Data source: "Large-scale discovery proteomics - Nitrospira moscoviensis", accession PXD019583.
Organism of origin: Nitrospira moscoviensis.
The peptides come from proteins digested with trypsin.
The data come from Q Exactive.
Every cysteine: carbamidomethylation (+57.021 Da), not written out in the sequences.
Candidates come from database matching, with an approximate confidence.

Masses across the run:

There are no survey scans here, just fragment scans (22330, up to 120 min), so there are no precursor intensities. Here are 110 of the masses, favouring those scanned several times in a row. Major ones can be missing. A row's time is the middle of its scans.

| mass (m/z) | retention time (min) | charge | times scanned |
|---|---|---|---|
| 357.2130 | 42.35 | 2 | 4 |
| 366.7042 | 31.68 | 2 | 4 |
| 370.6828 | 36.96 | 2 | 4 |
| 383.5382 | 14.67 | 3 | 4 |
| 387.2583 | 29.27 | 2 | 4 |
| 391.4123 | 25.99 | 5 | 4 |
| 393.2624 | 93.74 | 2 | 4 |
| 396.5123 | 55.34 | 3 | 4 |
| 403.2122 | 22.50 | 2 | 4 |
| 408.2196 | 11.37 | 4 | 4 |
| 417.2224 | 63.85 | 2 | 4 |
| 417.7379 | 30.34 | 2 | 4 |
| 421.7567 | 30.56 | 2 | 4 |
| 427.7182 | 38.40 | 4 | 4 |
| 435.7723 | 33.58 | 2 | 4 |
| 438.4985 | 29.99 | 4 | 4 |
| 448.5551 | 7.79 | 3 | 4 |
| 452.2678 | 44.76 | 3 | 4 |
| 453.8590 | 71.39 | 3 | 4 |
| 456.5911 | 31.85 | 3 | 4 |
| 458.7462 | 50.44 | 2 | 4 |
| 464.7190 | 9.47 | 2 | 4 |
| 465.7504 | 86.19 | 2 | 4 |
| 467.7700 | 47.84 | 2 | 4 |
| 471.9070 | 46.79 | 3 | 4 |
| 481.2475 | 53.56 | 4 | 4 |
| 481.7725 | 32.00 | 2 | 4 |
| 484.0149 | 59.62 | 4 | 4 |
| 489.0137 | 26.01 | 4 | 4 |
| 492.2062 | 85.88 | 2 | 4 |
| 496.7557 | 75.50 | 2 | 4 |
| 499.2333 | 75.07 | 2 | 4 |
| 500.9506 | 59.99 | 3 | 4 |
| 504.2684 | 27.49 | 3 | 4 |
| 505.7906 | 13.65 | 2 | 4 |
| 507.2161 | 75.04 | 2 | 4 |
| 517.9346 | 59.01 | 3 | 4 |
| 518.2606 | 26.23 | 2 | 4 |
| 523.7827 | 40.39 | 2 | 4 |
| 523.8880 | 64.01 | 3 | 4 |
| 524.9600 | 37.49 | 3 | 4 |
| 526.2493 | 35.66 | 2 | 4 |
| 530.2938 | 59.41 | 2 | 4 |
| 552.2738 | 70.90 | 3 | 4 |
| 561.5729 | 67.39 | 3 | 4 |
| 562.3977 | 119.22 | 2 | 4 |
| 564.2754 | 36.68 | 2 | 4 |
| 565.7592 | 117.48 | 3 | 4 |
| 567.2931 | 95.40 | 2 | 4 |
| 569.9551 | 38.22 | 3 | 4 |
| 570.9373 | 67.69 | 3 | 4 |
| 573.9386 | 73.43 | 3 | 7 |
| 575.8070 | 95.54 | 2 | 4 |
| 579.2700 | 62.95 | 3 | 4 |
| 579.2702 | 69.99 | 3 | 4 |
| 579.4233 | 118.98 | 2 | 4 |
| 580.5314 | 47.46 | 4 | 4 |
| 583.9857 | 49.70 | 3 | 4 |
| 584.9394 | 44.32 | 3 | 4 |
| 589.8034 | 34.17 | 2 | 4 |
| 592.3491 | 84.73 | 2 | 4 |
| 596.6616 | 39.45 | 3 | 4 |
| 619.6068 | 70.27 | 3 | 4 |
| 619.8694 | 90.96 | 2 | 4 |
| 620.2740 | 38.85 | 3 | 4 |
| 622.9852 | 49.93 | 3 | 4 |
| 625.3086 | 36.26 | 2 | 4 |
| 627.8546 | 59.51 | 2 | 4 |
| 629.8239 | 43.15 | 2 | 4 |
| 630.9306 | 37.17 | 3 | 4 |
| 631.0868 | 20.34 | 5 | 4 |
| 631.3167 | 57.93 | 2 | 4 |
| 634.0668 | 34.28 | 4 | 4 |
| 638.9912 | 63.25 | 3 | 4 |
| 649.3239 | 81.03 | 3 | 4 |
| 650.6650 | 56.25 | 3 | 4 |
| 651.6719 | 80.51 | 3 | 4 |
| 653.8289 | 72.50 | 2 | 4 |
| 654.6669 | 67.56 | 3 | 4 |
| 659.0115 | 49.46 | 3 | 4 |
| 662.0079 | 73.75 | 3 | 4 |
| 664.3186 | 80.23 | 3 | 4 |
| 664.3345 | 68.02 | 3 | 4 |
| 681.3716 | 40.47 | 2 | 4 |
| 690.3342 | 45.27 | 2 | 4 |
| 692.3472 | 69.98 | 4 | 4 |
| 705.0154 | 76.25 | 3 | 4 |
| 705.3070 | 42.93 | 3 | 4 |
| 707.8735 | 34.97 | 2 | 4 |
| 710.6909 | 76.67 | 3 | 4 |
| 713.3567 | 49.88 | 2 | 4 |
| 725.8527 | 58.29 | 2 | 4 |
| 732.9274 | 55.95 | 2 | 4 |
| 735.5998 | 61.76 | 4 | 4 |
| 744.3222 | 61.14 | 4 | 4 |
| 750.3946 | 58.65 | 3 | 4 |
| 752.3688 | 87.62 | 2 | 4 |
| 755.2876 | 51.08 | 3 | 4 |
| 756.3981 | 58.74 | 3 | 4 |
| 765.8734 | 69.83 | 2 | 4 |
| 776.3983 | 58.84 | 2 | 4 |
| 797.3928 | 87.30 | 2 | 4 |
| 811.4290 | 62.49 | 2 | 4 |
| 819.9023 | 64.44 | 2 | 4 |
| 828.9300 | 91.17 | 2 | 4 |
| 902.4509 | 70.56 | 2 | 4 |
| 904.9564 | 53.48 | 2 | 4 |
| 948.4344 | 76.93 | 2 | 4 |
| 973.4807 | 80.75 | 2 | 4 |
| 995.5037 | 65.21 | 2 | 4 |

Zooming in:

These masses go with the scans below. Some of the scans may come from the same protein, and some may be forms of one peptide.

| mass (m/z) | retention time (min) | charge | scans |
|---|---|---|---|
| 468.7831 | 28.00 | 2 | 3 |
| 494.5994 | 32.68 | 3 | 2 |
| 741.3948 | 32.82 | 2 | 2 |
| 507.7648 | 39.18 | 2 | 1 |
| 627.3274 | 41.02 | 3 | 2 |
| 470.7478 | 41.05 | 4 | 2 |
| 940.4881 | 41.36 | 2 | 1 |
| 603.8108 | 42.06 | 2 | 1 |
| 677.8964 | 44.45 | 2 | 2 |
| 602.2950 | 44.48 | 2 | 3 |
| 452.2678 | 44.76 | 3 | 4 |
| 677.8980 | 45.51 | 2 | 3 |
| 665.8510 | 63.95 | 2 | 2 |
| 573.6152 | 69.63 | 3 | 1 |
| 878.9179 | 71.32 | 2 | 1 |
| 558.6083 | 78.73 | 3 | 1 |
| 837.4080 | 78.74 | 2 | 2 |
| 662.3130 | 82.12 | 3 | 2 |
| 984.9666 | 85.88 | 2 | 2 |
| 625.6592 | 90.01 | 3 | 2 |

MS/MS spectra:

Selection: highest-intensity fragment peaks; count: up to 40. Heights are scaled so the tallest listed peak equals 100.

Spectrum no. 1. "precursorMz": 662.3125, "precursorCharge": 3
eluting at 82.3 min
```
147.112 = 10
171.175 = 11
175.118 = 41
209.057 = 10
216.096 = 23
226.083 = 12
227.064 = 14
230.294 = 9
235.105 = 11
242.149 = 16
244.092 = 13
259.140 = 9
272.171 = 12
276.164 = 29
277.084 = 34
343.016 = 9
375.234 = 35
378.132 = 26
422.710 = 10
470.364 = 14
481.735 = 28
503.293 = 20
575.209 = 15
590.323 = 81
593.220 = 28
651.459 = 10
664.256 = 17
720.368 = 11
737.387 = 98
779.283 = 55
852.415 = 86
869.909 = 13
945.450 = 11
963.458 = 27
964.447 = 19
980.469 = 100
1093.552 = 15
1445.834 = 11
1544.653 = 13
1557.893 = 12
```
Annotation: 175.118 = y1; 216.096 = internal SQ; 235.105 = internal FS; 242.149 = internal LQ; 244.092 = internal QD; 259.140 = y2-NH3; 276.164 = y2; 277.084 = b2; 375.234 = y3; 378.132 = b3; 481.735 = y8-H2O 2+; 503.293 = y4; 575.209 = b5-H2O; 590.323 = y5; 593.220 = b5; 664.256 = b6; 720.368 = y6-NH3; 737.387 = y6; 779.283 = b7; 852.415 = y7; 963.458 = y8-NH3; 980.469 = y8; 1093.552 = y9
ID: M[Oxidation]ETSQADLLQDFSQVTR [99%]
Source protein: Uncharacterized protein (NITMOv2_4574, A0A0K2GK18)

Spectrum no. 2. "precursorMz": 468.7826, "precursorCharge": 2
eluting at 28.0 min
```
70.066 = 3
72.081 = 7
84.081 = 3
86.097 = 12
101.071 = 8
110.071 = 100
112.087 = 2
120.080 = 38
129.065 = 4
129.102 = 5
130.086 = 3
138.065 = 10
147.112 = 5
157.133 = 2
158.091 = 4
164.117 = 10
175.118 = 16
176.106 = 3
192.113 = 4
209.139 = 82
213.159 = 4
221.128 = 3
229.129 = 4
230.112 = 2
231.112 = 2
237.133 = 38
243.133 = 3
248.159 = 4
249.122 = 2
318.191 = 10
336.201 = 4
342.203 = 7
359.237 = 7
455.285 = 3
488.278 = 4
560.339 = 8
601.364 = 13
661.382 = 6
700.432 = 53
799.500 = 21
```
Annotation: 72.081 = imm V; 86.097 = imm L/I; 110.071 = imm H; 112.087 = imm R-NH3; 158.091 = y1-NH3; 175.118 = y1; 209.139 = a2; 213.159 = internal VL; 229.129 = y2-NH3; 237.133 = b2; 243.133 = internal LE; 318.191 = b3-H2O; 336.201 = b3; 342.203 = y6-NH3 2+; 359.237 = y3; 455.285 = internal VLEL; 488.278 = y4; 601.364 = y5; 700.432 = y6; 799.500 = y7
ID: HVVLELAR [99%]
Source protein: D-alanine aminotransferase (dat, A0A0K2GIU1)

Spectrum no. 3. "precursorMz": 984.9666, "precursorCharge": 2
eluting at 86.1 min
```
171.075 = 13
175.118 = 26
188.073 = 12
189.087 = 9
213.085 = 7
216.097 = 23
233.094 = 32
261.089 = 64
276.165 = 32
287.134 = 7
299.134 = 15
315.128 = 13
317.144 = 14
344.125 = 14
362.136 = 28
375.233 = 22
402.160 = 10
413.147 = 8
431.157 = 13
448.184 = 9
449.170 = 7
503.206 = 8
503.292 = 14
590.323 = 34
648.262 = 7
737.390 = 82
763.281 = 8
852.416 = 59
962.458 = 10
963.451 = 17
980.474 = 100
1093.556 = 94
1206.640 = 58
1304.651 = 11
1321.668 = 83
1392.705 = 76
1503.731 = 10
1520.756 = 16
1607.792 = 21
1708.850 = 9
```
Relative to scan 1, this peptide measures about 16.00 Da lighter. Recurring here: scan 1's y2, y3, y4, y5, y6, y7, y8 and y9. Moved by the same mass: that scan's b2 to 261.089, b3 to 362.136, b6 to 648.262, b7 to 763.281.
Annotation: 171.075 = internal TS-H2O; 175.118 = y1; 189.087 = internal TS; 216.097 = internal SQ; 233.094 = a2; 261.089 = b2; 276.165 = y2; 287.134 = internal SQA; 299.134 = internal TSQ-H2O; 315.128 = internal QAD; 317.144 = internal TSQ; 344.125 = b3-H2O; 362.136 = b3; 375.233 = y3; 402.160 = internal SQAD; 431.157 = b4-H2O; 449.170 = b4; 503.292 = y4; 590.323 = y5; 648.262 = b6; 737.390 = y6; 763.281 = b7; 852.416 = y7; 962.458 = y8-H2O; 963.451 = y8-NH3; 980.474 = y8; 1093.556 = y9; 1206.640 = y10; 1304.651 = y11-NH3; 1321.668 = y11; 1392.705 = y12; 1503.731 = y13-NH3; 1520.756 = y13; 1607.792 = y14; 1708.850 = y15
ID: METSQADLLQDFSQVTR [99%]
Source protein: Uncharacterized protein (NITMOv2_4574, A0A0K2GK18)

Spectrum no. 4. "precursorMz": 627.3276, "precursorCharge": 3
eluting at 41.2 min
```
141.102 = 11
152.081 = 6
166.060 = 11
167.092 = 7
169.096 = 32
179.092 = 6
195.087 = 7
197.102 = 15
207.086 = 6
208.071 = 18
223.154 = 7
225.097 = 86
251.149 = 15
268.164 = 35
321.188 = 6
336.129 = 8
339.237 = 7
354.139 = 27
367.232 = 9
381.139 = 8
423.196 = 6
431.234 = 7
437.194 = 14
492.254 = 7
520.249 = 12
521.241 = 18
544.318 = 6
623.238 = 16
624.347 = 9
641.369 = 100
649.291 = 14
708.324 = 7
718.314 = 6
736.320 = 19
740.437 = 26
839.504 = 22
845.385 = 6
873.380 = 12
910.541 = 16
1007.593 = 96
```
Annotation: 141.102 = internal PA-CO; 169.096 = internal PA; 197.102 = a2; 207.086 = b2-H2O; 223.154 = internal LH-CO; 225.097 = b2; 251.149 = internal LH; 268.164 = internal PAV; 321.188 = y6 2+; 336.129 = b3-H2O; 354.139 = b3; 367.232 = internal PAVV; 431.234 = y4; 437.194 = b8 2+; 521.241 = b10 2+; 544.318 = y5; 623.238 = b6; 624.347 = y6-NH3; 641.369 = y6; 708.324 = a7; 718.314 = b7-H2O; 736.320 = b7; 740.437 = y7; 839.504 = y8; 845.385 = a8; 873.380 = b8; 910.541 = y9; 1007.593 = y10
ID: SHEGPDLHPAVVPLAQGR [99%]
Source protein: Uncharacterized protein (NITMOv2_4574, A0A0K2GK18)

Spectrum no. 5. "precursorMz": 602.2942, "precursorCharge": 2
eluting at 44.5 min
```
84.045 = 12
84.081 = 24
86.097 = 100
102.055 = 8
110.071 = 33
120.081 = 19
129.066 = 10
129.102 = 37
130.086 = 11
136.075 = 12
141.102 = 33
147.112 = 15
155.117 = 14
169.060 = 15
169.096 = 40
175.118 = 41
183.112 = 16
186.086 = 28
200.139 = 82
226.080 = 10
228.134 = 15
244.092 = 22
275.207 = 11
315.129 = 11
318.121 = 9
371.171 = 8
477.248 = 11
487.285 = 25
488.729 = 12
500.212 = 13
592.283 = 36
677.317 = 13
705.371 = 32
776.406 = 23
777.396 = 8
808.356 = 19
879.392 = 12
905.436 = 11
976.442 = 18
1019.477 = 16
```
Annotation: 84.045 = imm E-H2O; 84.081 = imm K-NH3; 86.097 = imm L/I; 102.055 = imm E; 129.102 = y1-H2O; 130.086 = y1-NH3; 147.112 = y1; 200.139 = a2; 228.134 = b2; 371.171 = internal PAMA; 477.248 = y4; 488.729 = y9 2+; 500.212 = internal PAMAE; 677.317 = y6; 808.356 = y7; 879.392 = y8; 976.442 = y9
ID: NLPAMAEMAQK [99%]
Source protein: Putative Extracellular ligand-binding receptor (NITMOv2_3703, A0A0K2GGK7)

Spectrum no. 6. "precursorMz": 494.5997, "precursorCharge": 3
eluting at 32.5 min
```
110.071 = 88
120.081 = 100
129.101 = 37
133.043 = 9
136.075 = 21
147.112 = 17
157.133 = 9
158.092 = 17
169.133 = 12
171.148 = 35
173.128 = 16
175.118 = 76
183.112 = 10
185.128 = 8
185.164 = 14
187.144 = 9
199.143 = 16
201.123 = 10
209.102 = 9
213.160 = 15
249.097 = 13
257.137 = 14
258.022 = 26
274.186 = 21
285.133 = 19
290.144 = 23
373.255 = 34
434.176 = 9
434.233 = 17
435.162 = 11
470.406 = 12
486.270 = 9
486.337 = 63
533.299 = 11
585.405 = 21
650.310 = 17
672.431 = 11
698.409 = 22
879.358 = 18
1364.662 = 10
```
Annotation: 110.071 = imm H; 133.043 = imm C(cam); 158.092 = y1-NH3; 171.148 = a2; 175.118 = y1; 185.164 = internal VL-CO; 199.143 = b2; 209.102 = internal HA; 213.160 = internal VL; 274.186 = y2; 373.255 = y3; 486.337 = y4; 585.405 = y5; 672.431 = y6
ID: VVQHADCSVLVVR [99%]
Source protein: Putative Universal stress protein UspA (NITMOv2_3819, A0A0K2GH77)

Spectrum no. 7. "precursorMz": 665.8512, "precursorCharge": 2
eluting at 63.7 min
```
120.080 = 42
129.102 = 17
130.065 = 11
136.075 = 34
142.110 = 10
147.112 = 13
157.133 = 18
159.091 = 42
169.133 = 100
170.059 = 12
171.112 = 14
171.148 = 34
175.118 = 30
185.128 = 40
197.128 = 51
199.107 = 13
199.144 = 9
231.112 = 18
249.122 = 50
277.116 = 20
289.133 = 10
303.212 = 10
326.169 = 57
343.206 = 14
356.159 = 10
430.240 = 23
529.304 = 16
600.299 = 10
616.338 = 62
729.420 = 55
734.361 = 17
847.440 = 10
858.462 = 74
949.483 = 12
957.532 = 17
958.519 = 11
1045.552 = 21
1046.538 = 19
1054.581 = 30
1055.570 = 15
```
Annotation: 120.080 = imm F; 169.133 = internal PV-CO; 175.118 = y1; 197.128 = internal PV; 249.122 = a2; 277.116 = b2; 326.169 = internal PVE; 343.206 = y3; 356.159 = b3-H2O; 430.240 = y4; 529.304 = y5; 616.338 = y6; 729.420 = y7; 858.462 = y8; 957.532 = y9; 1054.581 = y10
ID: EFPVELSVSPAR [99%]
Source protein: histidine kinase (NITMOv2_4074, A0A0K2GHM6)

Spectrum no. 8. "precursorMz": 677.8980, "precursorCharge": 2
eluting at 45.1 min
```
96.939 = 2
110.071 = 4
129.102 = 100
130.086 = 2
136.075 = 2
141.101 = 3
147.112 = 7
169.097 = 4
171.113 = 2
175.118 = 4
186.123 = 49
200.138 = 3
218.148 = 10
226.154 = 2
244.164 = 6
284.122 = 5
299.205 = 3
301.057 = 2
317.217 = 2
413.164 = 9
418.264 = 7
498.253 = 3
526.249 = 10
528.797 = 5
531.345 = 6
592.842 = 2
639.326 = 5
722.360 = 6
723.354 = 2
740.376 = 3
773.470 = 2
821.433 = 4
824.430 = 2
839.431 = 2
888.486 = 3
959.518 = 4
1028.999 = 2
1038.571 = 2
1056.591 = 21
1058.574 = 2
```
Annotation: 129.102 = y1-H2O; 130.086 = y1-NH3; 147.112 = y1; 171.113 = b2; 200.138 = y2-H2O; 218.148 = y2; 284.122 = internal PAD; 299.205 = b3; 317.217 = y3; 413.164 = internal PADE; 418.264 = y4; 526.249 = internal PADEI; 528.797 = y10 2+; 531.345 = y5; 592.842 = y11 2+; 639.326 = internal PADEIL; 773.470 = y7; 888.486 = y8; 1038.571 = b10; 1056.591 = y10
ID: LGKPADEILTVAK [99%]
Source protein: Putative Universal stress protein UspA (NITMOv2_3819, A0A0K2GH77)

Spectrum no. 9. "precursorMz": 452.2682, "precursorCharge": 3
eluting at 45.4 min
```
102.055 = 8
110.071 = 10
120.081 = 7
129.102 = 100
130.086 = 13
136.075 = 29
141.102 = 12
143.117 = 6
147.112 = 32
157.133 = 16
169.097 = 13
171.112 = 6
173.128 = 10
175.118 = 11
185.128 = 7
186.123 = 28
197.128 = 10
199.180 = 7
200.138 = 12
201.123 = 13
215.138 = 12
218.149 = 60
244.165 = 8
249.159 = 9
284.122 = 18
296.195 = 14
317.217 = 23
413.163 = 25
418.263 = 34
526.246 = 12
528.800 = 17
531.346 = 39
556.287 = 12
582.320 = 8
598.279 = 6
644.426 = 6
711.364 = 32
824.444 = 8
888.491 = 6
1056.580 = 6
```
Same neutral mass as scan 8, in a different charge state and at about the same time. The peaks in common include that scan's y1, y2, y3, y4, y5, y8, y10 and y10 2+.
Annotation: 102.055 = imm E; 129.102 = y1-H2O; 130.086 = y1-NH3; 141.102 = b3-H2O 2+; 143.117 = a2; 147.112 = y1; 169.097 = internal PA; 171.112 = b2; 186.123 = internal GK; 197.128 = internal LT-H2O; 200.138 = y2-H2O; 201.123 = y2-NH3; 215.138 = internal LT; 218.149 = y2; 284.122 = internal PAD; 317.217 = y3; 413.163 = internal PADE; 418.263 = y4; 526.246 = internal PADEI; 528.800 = y10 2+; 531.346 = y5; 582.320 = b6; 644.426 = y6; 711.364 = b7; 824.444 = b8; 888.491 = y8; 1056.580 = y10
ID: LGKPADEILTVAK [99%]
Source protein: Putative Universal stress protein UspA (NITMOv2_3819, A0A0K2GH77)

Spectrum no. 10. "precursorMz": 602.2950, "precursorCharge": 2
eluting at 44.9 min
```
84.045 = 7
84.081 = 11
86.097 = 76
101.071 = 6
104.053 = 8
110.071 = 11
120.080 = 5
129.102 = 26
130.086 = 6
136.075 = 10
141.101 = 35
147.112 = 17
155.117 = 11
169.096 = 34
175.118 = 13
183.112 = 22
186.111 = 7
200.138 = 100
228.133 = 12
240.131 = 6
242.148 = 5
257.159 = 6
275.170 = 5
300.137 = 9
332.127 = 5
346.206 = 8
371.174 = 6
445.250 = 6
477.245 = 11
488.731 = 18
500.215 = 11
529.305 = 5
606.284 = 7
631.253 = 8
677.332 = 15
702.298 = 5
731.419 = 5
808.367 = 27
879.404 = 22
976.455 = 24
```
The same precursor as scan 5 and at about the same time. Recurring here: that scan's b2, y1, y4, y6, y7, y8, y9 and y9 2+.
Annotation: 84.045 = imm E-H2O; 84.081 = imm K-NH3; 86.097 = imm L/I; 101.071 = imm Q; 104.053 = imm M; 129.102 = y1-H2O; 130.086 = y1-NH3; 141.101 = internal PA-CO; 147.112 = y1; 169.096 = internal PA; 200.138 = a2; 228.133 = b2; 257.159 = y2-H2O; 275.170 = y2; 300.137 = internal PAM; 332.127 = internal MAE; 346.206 = y3; 371.174 = internal PAMA; 477.245 = y4; 488.731 = y9 2+; 500.215 = internal PAMAE; 606.284 = y5; 631.253 = internal PAMAEM; 677.332 = y6; 808.367 = y7; 879.404 = y8; 976.455 = y9
ID: NLPAMAEMAQK [99%]
Source protein: Putative Extracellular ligand-binding receptor (NITMOv2_3703, A0A0K2GGK7)

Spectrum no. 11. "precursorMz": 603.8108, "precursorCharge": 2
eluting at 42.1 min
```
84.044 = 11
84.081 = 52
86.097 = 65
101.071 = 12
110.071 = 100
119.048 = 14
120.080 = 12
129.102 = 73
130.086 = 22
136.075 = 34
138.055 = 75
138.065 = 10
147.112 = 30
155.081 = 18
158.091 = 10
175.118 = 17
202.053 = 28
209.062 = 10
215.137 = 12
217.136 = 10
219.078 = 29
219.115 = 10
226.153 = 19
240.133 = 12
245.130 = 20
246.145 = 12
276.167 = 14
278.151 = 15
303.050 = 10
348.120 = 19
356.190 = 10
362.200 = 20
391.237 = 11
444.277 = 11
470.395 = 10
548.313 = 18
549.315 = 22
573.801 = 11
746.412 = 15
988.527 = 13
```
Annotation: 84.044 = imm E-H2O; 84.081 = imm K-NH3; 86.097 = imm L/I; 101.071 = imm Q; 129.102 = y1-H2O; 130.086 = y1-NH3; 147.112 = y1; 155.081 = b2-CH4SO; 219.078 = b2; 278.151 = y2; 348.120 = b3; 356.190 = internal GAQV; 391.237 = y3; 746.412 = y7
ID: AM[Oxidation]EIGAQVIMK [99%]
Source protein: Uridylate kinase (pyrH, A0A0K2GB29)

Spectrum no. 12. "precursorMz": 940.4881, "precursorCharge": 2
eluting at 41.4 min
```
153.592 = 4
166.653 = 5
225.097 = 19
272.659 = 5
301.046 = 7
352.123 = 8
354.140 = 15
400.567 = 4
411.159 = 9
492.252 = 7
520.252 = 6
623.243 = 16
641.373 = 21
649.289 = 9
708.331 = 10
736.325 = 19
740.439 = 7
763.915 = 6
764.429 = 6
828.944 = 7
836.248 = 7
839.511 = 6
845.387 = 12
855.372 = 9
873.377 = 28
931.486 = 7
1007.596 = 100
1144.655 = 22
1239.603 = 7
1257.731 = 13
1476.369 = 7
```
The same neutral mass as scan 4, at another charge and at about the same time. The peaks in common include scan 4's b3, b6, b7, b8, y6, y7, y8 and y10.
Annotation: 225.097 = b2; 354.140 = b3; 411.159 = b4; 623.243 = b6; 641.373 = y6; 708.331 = a7; 736.325 = b7; 740.439 = y7; 763.915 = y15 2+; 839.511 = y8; 845.387 = a8; 855.372 = b8-H2O; 873.377 = b8; 931.486 = p-H2O 2+; 1007.596 = y10; 1144.655 = y11; 1239.603 = b12; 1257.731 = y12
ID: SHEGPDLHPAVVPLAQGR [99%]
Source protein: Uncharacterized protein (NITMOv2_4574, A0A0K2GK18)

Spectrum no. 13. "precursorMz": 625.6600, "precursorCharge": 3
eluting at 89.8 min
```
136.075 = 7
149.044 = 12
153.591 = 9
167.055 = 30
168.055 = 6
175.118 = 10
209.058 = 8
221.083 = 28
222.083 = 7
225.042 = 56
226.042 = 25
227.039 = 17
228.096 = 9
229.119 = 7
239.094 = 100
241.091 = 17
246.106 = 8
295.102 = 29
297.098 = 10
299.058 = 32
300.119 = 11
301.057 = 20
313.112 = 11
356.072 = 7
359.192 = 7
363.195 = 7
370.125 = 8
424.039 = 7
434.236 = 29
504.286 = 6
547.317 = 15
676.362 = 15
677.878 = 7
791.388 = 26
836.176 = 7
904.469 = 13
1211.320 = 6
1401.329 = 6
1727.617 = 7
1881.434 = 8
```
Annotation: 175.118 = y1; 228.096 = b3-H2O; 246.106 = b3; 300.119 = internal PSD; 359.192 = b4; 363.195 = y3; 434.236 = y4; 547.317 = y5; 676.362 = y6; 791.388 = y7; 904.469 = y8
ID: TSGILPSDSLIDEIATSR [99%]
Source protein: Uncharacterized protein (NITMOv2_4574, A0A0K2GK18)

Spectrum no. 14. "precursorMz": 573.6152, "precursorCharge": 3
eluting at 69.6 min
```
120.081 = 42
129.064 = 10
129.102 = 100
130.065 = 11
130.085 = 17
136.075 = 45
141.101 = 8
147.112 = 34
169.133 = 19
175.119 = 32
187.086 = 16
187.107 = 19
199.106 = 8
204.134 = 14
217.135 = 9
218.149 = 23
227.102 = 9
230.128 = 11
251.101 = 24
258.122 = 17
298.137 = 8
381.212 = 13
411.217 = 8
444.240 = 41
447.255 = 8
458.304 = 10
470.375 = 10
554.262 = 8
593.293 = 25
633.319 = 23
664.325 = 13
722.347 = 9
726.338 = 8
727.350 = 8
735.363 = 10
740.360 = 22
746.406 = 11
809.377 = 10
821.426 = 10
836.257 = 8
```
Annotation: 129.102 = y1-H2O; 130.085 = y1-NH3; 136.075 = imm Y; 147.112 = y1; 218.149 = y2; 230.128 = a2; 258.122 = b2; 298.137 = internal PEA; 444.240 = y4; 664.325 = y6; 735.363 = y7
ID: AWIDAGIEQAGYPEAK [90%]
Source protein: D-alanine aminotransferase (dat, A0A0K2GIU1)

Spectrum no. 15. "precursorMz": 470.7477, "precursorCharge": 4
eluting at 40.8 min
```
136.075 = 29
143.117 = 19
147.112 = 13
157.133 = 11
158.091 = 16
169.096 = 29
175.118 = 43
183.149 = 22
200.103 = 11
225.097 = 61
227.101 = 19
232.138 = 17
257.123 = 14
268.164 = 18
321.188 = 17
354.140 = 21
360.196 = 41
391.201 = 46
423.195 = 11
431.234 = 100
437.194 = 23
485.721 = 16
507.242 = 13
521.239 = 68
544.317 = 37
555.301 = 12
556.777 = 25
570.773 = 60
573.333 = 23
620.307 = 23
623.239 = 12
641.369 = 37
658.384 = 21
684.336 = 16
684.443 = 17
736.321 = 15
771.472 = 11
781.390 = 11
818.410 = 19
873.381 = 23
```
The same neutral mass as scan 12, at another charge. The peaks in common include scan 12's b2, b3, b6, b7, b8 and y6.
Annotation: 158.091 = y1-NH3; 169.096 = internal PA; 175.118 = y1; 200.103 = internal AQ; 225.097 = b2; 232.138 = y2; 257.123 = internal AQG; 268.164 = internal PAV; 321.188 = y6 2+; 354.140 = b3; 360.196 = y3; 431.234 = y4; 437.194 = b8 2+; 485.721 = b9 2+; 521.239 = b10 2+; 544.317 = y5; 570.773 = b11 2+; 620.307 = b12 2+; 623.239 = b6; 641.369 = y6; 736.321 = b7; 873.381 = b8
ID: SHEGPDLHPAVVPLAQGR [99%]
Source protein: Uncharacterized protein (NITMOv2_4574, A0A0K2GK18)

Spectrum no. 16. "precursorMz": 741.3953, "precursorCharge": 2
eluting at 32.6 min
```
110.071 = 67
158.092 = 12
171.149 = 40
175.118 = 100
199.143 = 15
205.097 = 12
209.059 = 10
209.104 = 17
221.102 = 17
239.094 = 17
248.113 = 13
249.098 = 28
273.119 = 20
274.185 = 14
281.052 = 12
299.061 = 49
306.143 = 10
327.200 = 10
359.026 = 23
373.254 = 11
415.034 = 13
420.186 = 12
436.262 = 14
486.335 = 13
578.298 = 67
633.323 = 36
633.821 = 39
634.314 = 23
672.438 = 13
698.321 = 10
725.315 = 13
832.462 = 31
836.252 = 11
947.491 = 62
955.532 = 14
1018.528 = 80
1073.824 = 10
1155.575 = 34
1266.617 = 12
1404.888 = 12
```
Same neutral mass as scan 6, at another charge and at about the same time. Shared peaks include that scan's b2, y1, y2, y3, y4 and y6.
Annotation: 110.071 = imm H; 158.092 = y1-NH3; 171.149 = a2; 175.118 = y1; 199.143 = b2; 209.104 = internal HA; 274.185 = y2; 327.200 = b3; 373.254 = y3; 486.335 = y4; 578.298 = y10 2+; 633.323 = y11-H2O 2+; 633.821 = y11-NH3 2+; 672.438 = y6; 832.462 = y7; 947.491 = y8; 1018.528 = y9; 1155.575 = y10; 1266.617 = y11-NH3
ID: VVQHADCSVLVVR [99%]
Source protein: Putative Universal stress protein UspA (NITMOv2_3819, A0A0K2GH77)

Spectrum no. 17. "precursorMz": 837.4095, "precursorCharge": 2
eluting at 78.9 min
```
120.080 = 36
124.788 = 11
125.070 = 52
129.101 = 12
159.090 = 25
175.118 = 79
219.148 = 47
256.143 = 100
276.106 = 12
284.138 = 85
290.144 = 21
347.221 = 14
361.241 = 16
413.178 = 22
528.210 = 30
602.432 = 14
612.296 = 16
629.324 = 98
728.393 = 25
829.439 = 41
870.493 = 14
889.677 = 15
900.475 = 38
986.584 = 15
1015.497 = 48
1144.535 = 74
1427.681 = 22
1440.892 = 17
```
Annotation: 120.080 = imm F; 159.090 = imm W; 175.118 = y1; 219.148 = a2; 256.143 = internal PW-CO; 284.138 = internal PW; 290.144 = y2; 413.178 = internal PWE; 528.210 = internal PWED; 612.296 = y5-NH3; 629.324 = y5; 728.393 = y6; 829.439 = y7; 900.475 = y8; 1015.497 = y9; 1144.535 = y10; 1427.681 = y12
ID: FVPWEDATVPIEDR [99%]
Source protein: D-alanine aminotransferase (dat, A0A0K2GIU1)

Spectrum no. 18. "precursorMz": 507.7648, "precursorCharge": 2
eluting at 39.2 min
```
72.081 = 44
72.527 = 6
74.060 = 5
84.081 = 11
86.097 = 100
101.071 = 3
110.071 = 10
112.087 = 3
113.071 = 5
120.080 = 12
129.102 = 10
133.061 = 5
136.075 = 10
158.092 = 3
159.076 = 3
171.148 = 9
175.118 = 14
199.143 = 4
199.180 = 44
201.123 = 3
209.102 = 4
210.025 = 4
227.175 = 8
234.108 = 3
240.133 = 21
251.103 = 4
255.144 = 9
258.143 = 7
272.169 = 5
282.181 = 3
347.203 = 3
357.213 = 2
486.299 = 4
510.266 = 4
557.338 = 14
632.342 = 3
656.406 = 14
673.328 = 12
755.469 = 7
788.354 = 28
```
Annotation: 74.060 = imm T; 86.097 = imm L/I; 112.087 = imm R-NH3; 136.075 = imm Y; 158.092 = y1-NH3; 175.118 = y1; 199.180 = a2; 227.175 = b2; 347.203 = y3; 510.266 = y4; 673.328 = y5; 788.354 = y6
ID: LIDYYTAR [99%]
Source protein: Putative Extracellular ligand-binding receptor (NITMOv2_3703, A0A0K2GGK7)
Another precursor seems to contribute: GTVVVATLPR (2+, m/z 506.81): 159.076 = b2; 258.143 = b3; 272.169 = y2; 357.213 = b4; 486.299 = y4; 557.338 = y5; 656.406 = y6; 755.469 = y7

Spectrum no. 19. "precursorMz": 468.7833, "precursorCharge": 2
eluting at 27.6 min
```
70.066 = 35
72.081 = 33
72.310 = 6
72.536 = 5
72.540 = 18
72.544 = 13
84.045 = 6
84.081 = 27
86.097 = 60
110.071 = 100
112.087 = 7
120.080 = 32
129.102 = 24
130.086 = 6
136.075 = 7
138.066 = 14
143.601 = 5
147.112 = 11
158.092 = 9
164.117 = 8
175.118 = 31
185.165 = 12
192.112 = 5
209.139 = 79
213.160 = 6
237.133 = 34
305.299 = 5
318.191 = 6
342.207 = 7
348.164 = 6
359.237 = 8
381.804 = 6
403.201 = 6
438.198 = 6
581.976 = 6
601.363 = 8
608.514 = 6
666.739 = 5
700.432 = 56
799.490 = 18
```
The same precursor as scan 2 and at about the same time. Recurring here: scan 2's b2, y1, y3, y5 and y6.
Annotation: 72.081 = imm V; 84.045 = imm E-H2O; 86.097 = imm L/I; 110.071 = imm H; 112.087 = imm R-NH3; 158.092 = y1-NH3; 175.118 = y1; 185.165 = internal VL-CO; 209.139 = a2; 213.160 = internal VL; 237.133 = b2; 318.191 = b3-H2O; 359.237 = y3; 601.363 = y5; 700.432 = y6
ID: HVVLELAR [99%]
Source protein: D-alanine aminotransferase (dat, A0A0K2GIU1)

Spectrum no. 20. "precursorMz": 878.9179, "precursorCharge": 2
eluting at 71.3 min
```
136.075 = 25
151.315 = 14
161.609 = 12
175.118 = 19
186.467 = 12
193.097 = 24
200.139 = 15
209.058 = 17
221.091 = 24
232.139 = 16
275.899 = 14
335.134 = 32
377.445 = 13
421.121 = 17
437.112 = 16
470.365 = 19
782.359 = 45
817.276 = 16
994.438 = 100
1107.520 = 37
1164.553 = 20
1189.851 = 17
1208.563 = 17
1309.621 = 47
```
Annotation: 136.075 = imm Y; 175.118 = y1; 193.097 = a2; 221.091 = b2; 232.139 = y2; 335.134 = b3; 782.359 = y6; 994.438 = y8; 1107.520 = y9; 1208.563 = y10; 1309.621 = y11
ID: GYNLTTLPDQVYCGR [99%]
Source protein: Uncharacterized protein (NITMOv2_2515, A0A0K2GDB2)

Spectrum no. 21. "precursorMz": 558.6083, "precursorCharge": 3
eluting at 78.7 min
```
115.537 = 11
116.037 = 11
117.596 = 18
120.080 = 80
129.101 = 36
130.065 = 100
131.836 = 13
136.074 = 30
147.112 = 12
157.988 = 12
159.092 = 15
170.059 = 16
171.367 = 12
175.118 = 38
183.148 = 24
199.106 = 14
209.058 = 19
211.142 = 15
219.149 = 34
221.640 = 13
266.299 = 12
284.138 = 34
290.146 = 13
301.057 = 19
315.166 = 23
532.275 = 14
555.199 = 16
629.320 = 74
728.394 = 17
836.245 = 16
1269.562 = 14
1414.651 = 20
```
Same neutral mass as scan 17, at another charge and at about the same time. Shared peaks include scan 17's y1, y2, y5 and y6.
Annotation: 120.080 = imm F; 159.092 = imm W; 175.118 = y1; 219.149 = a2; 290.146 = y2; 315.166 = y5 2+; 532.275 = y4; 629.320 = y5; 728.394 = y6
ID: FVPWEDATVPIEDR [90%]
Source protein: D-alanine aminotransferase (dat, A0A0K2GIU1)

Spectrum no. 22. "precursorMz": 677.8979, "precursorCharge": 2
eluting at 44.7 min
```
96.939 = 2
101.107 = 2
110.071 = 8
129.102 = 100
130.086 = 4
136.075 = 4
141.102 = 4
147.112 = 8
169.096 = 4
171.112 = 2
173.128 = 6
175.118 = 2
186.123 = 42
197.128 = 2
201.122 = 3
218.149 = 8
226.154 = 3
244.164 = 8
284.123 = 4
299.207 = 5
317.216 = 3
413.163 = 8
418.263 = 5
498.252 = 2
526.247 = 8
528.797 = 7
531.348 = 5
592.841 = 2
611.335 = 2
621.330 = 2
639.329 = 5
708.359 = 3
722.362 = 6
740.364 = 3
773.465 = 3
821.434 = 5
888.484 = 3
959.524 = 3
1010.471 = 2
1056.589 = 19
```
The same precursor as scan 8 and at about the same time. Shared peaks include scan 8's y2, y3, y4, y5, y7, y10, y10 2+ and y11 2+.
Annotation: 101.107 = imm K; 129.102 = y1-H2O; 130.086 = y1-NH3; 147.112 = y1; 171.112 = b2; 201.122 = y2-NH3; 218.149 = y2; 284.123 = internal PAD; 299.207 = b3; 317.216 = y3; 413.163 = internal PADE; 418.263 = y4; 526.247 = internal PADEI; 528.797 = y10 2+; 531.348 = y5; 592.841 = y11 2+; 639.329 = internal PADEIL; 773.465 = y7; 1056.589 = y10
ID: LGKPADEILTVAK [99%]
Source protein: Putative Universal stress protein UspA (NITMOv2_3819, A0A0K2GH77)

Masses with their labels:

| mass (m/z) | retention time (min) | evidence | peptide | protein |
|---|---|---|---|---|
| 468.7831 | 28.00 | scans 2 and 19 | HVVLELAR | dat |
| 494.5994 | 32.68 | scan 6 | VVQHADCSVLVVR | Putative Universal stress protein UspA (A0A0K2GH77) |
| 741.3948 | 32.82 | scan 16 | VVQHADCSVLVVR | Putative Universal stress protein UspA (A0A0K2GH77) |
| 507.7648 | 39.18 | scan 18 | LIDYYTAR | Putative Extracellular ligand-binding receptor (A0A0K2GGK7) |
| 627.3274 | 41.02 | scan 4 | SHEGPDLHPAVVPLAQGR | Uncharacterized protein (A0A0K2GK18) |
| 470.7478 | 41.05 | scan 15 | SHEGPDLHPAVVPLAQGR | Uncharacterized protein (A0A0K2GK18) |
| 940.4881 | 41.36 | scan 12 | SHEGPDLHPAVVPLAQGR | Uncharacterized protein (A0A0K2GK18) |
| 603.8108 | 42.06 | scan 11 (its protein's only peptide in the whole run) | AM[Oxidation]EIGAQVIMK | pyrH (rests on one peptide) |
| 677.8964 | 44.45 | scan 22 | LGKPADEILTVAK | Putative Universal stress protein UspA (A0A0K2GH77) |
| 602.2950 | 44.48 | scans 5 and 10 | NLPAMAEMAQK | Putative Extracellular ligand-binding receptor (A0A0K2GGK7) |
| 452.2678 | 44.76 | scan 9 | LGKPADEILTVAK | Putative Universal stress protein UspA (A0A0K2GH77) |
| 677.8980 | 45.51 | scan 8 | LGKPADEILTVAK | Putative Universal stress protein UspA (A0A0K2GH77) |
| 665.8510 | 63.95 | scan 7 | EFPVELSVSPAR | histidine kinase (A0A0K2GHM6) |
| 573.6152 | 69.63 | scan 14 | AWIDAGIEQAGYPEAK | dat |
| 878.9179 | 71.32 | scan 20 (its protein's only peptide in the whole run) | GYNLTTLPDQVYCGR | Uncharacterized protein (A0A0K2GDB2) (rests on one peptide) |
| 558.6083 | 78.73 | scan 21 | FVPWEDATVPIEDR | dat |
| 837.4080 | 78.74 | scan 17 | FVPWEDATVPIEDR | dat |
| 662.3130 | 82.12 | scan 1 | M[Oxidation]ETSQADLLQDFSQVTR | Uncharacterized protein (A0A0K2GK18) |
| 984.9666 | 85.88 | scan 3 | METSQADLLQDFSQVTR | Uncharacterized protein (A0A0K2GK18) |
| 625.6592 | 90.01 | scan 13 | TSGILPSDSLIDEIATSR | Uncharacterized protein (A0A0K2GK18) |

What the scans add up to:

- Scans 1, 3, 4, 12, 13 and 15: 3 peptides of Uncharacterized protein (NITMOv2_4574, A0A0K2GK18). These scans cover residues 1-17, 35-52 and 147-164 of its 245 residues.
- Scans 2, 14, 17, 19 and 21: 3 peptides of D-alanine aminotransferase (dat, A0A0K2GIU1). These scans cover residues 20-33, 82-97 and 218-225 of its 288 residues.
- Scans 5, 10 and 18: 2 peptides of Putative Extracellular ligand-binding receptor (NITMOv2_3703, A0A0K2GGK7). These scans cover residues 231-238 and 357-367 of its 651 residues.
- Scans 6, 8, 9, 16 and 22: 2 peptides of Putative Universal stress protein UspA (NITMOv2_3819, A0A0K2GH77). These scans cover residues 232-244 and 273-285 of its 285 residues.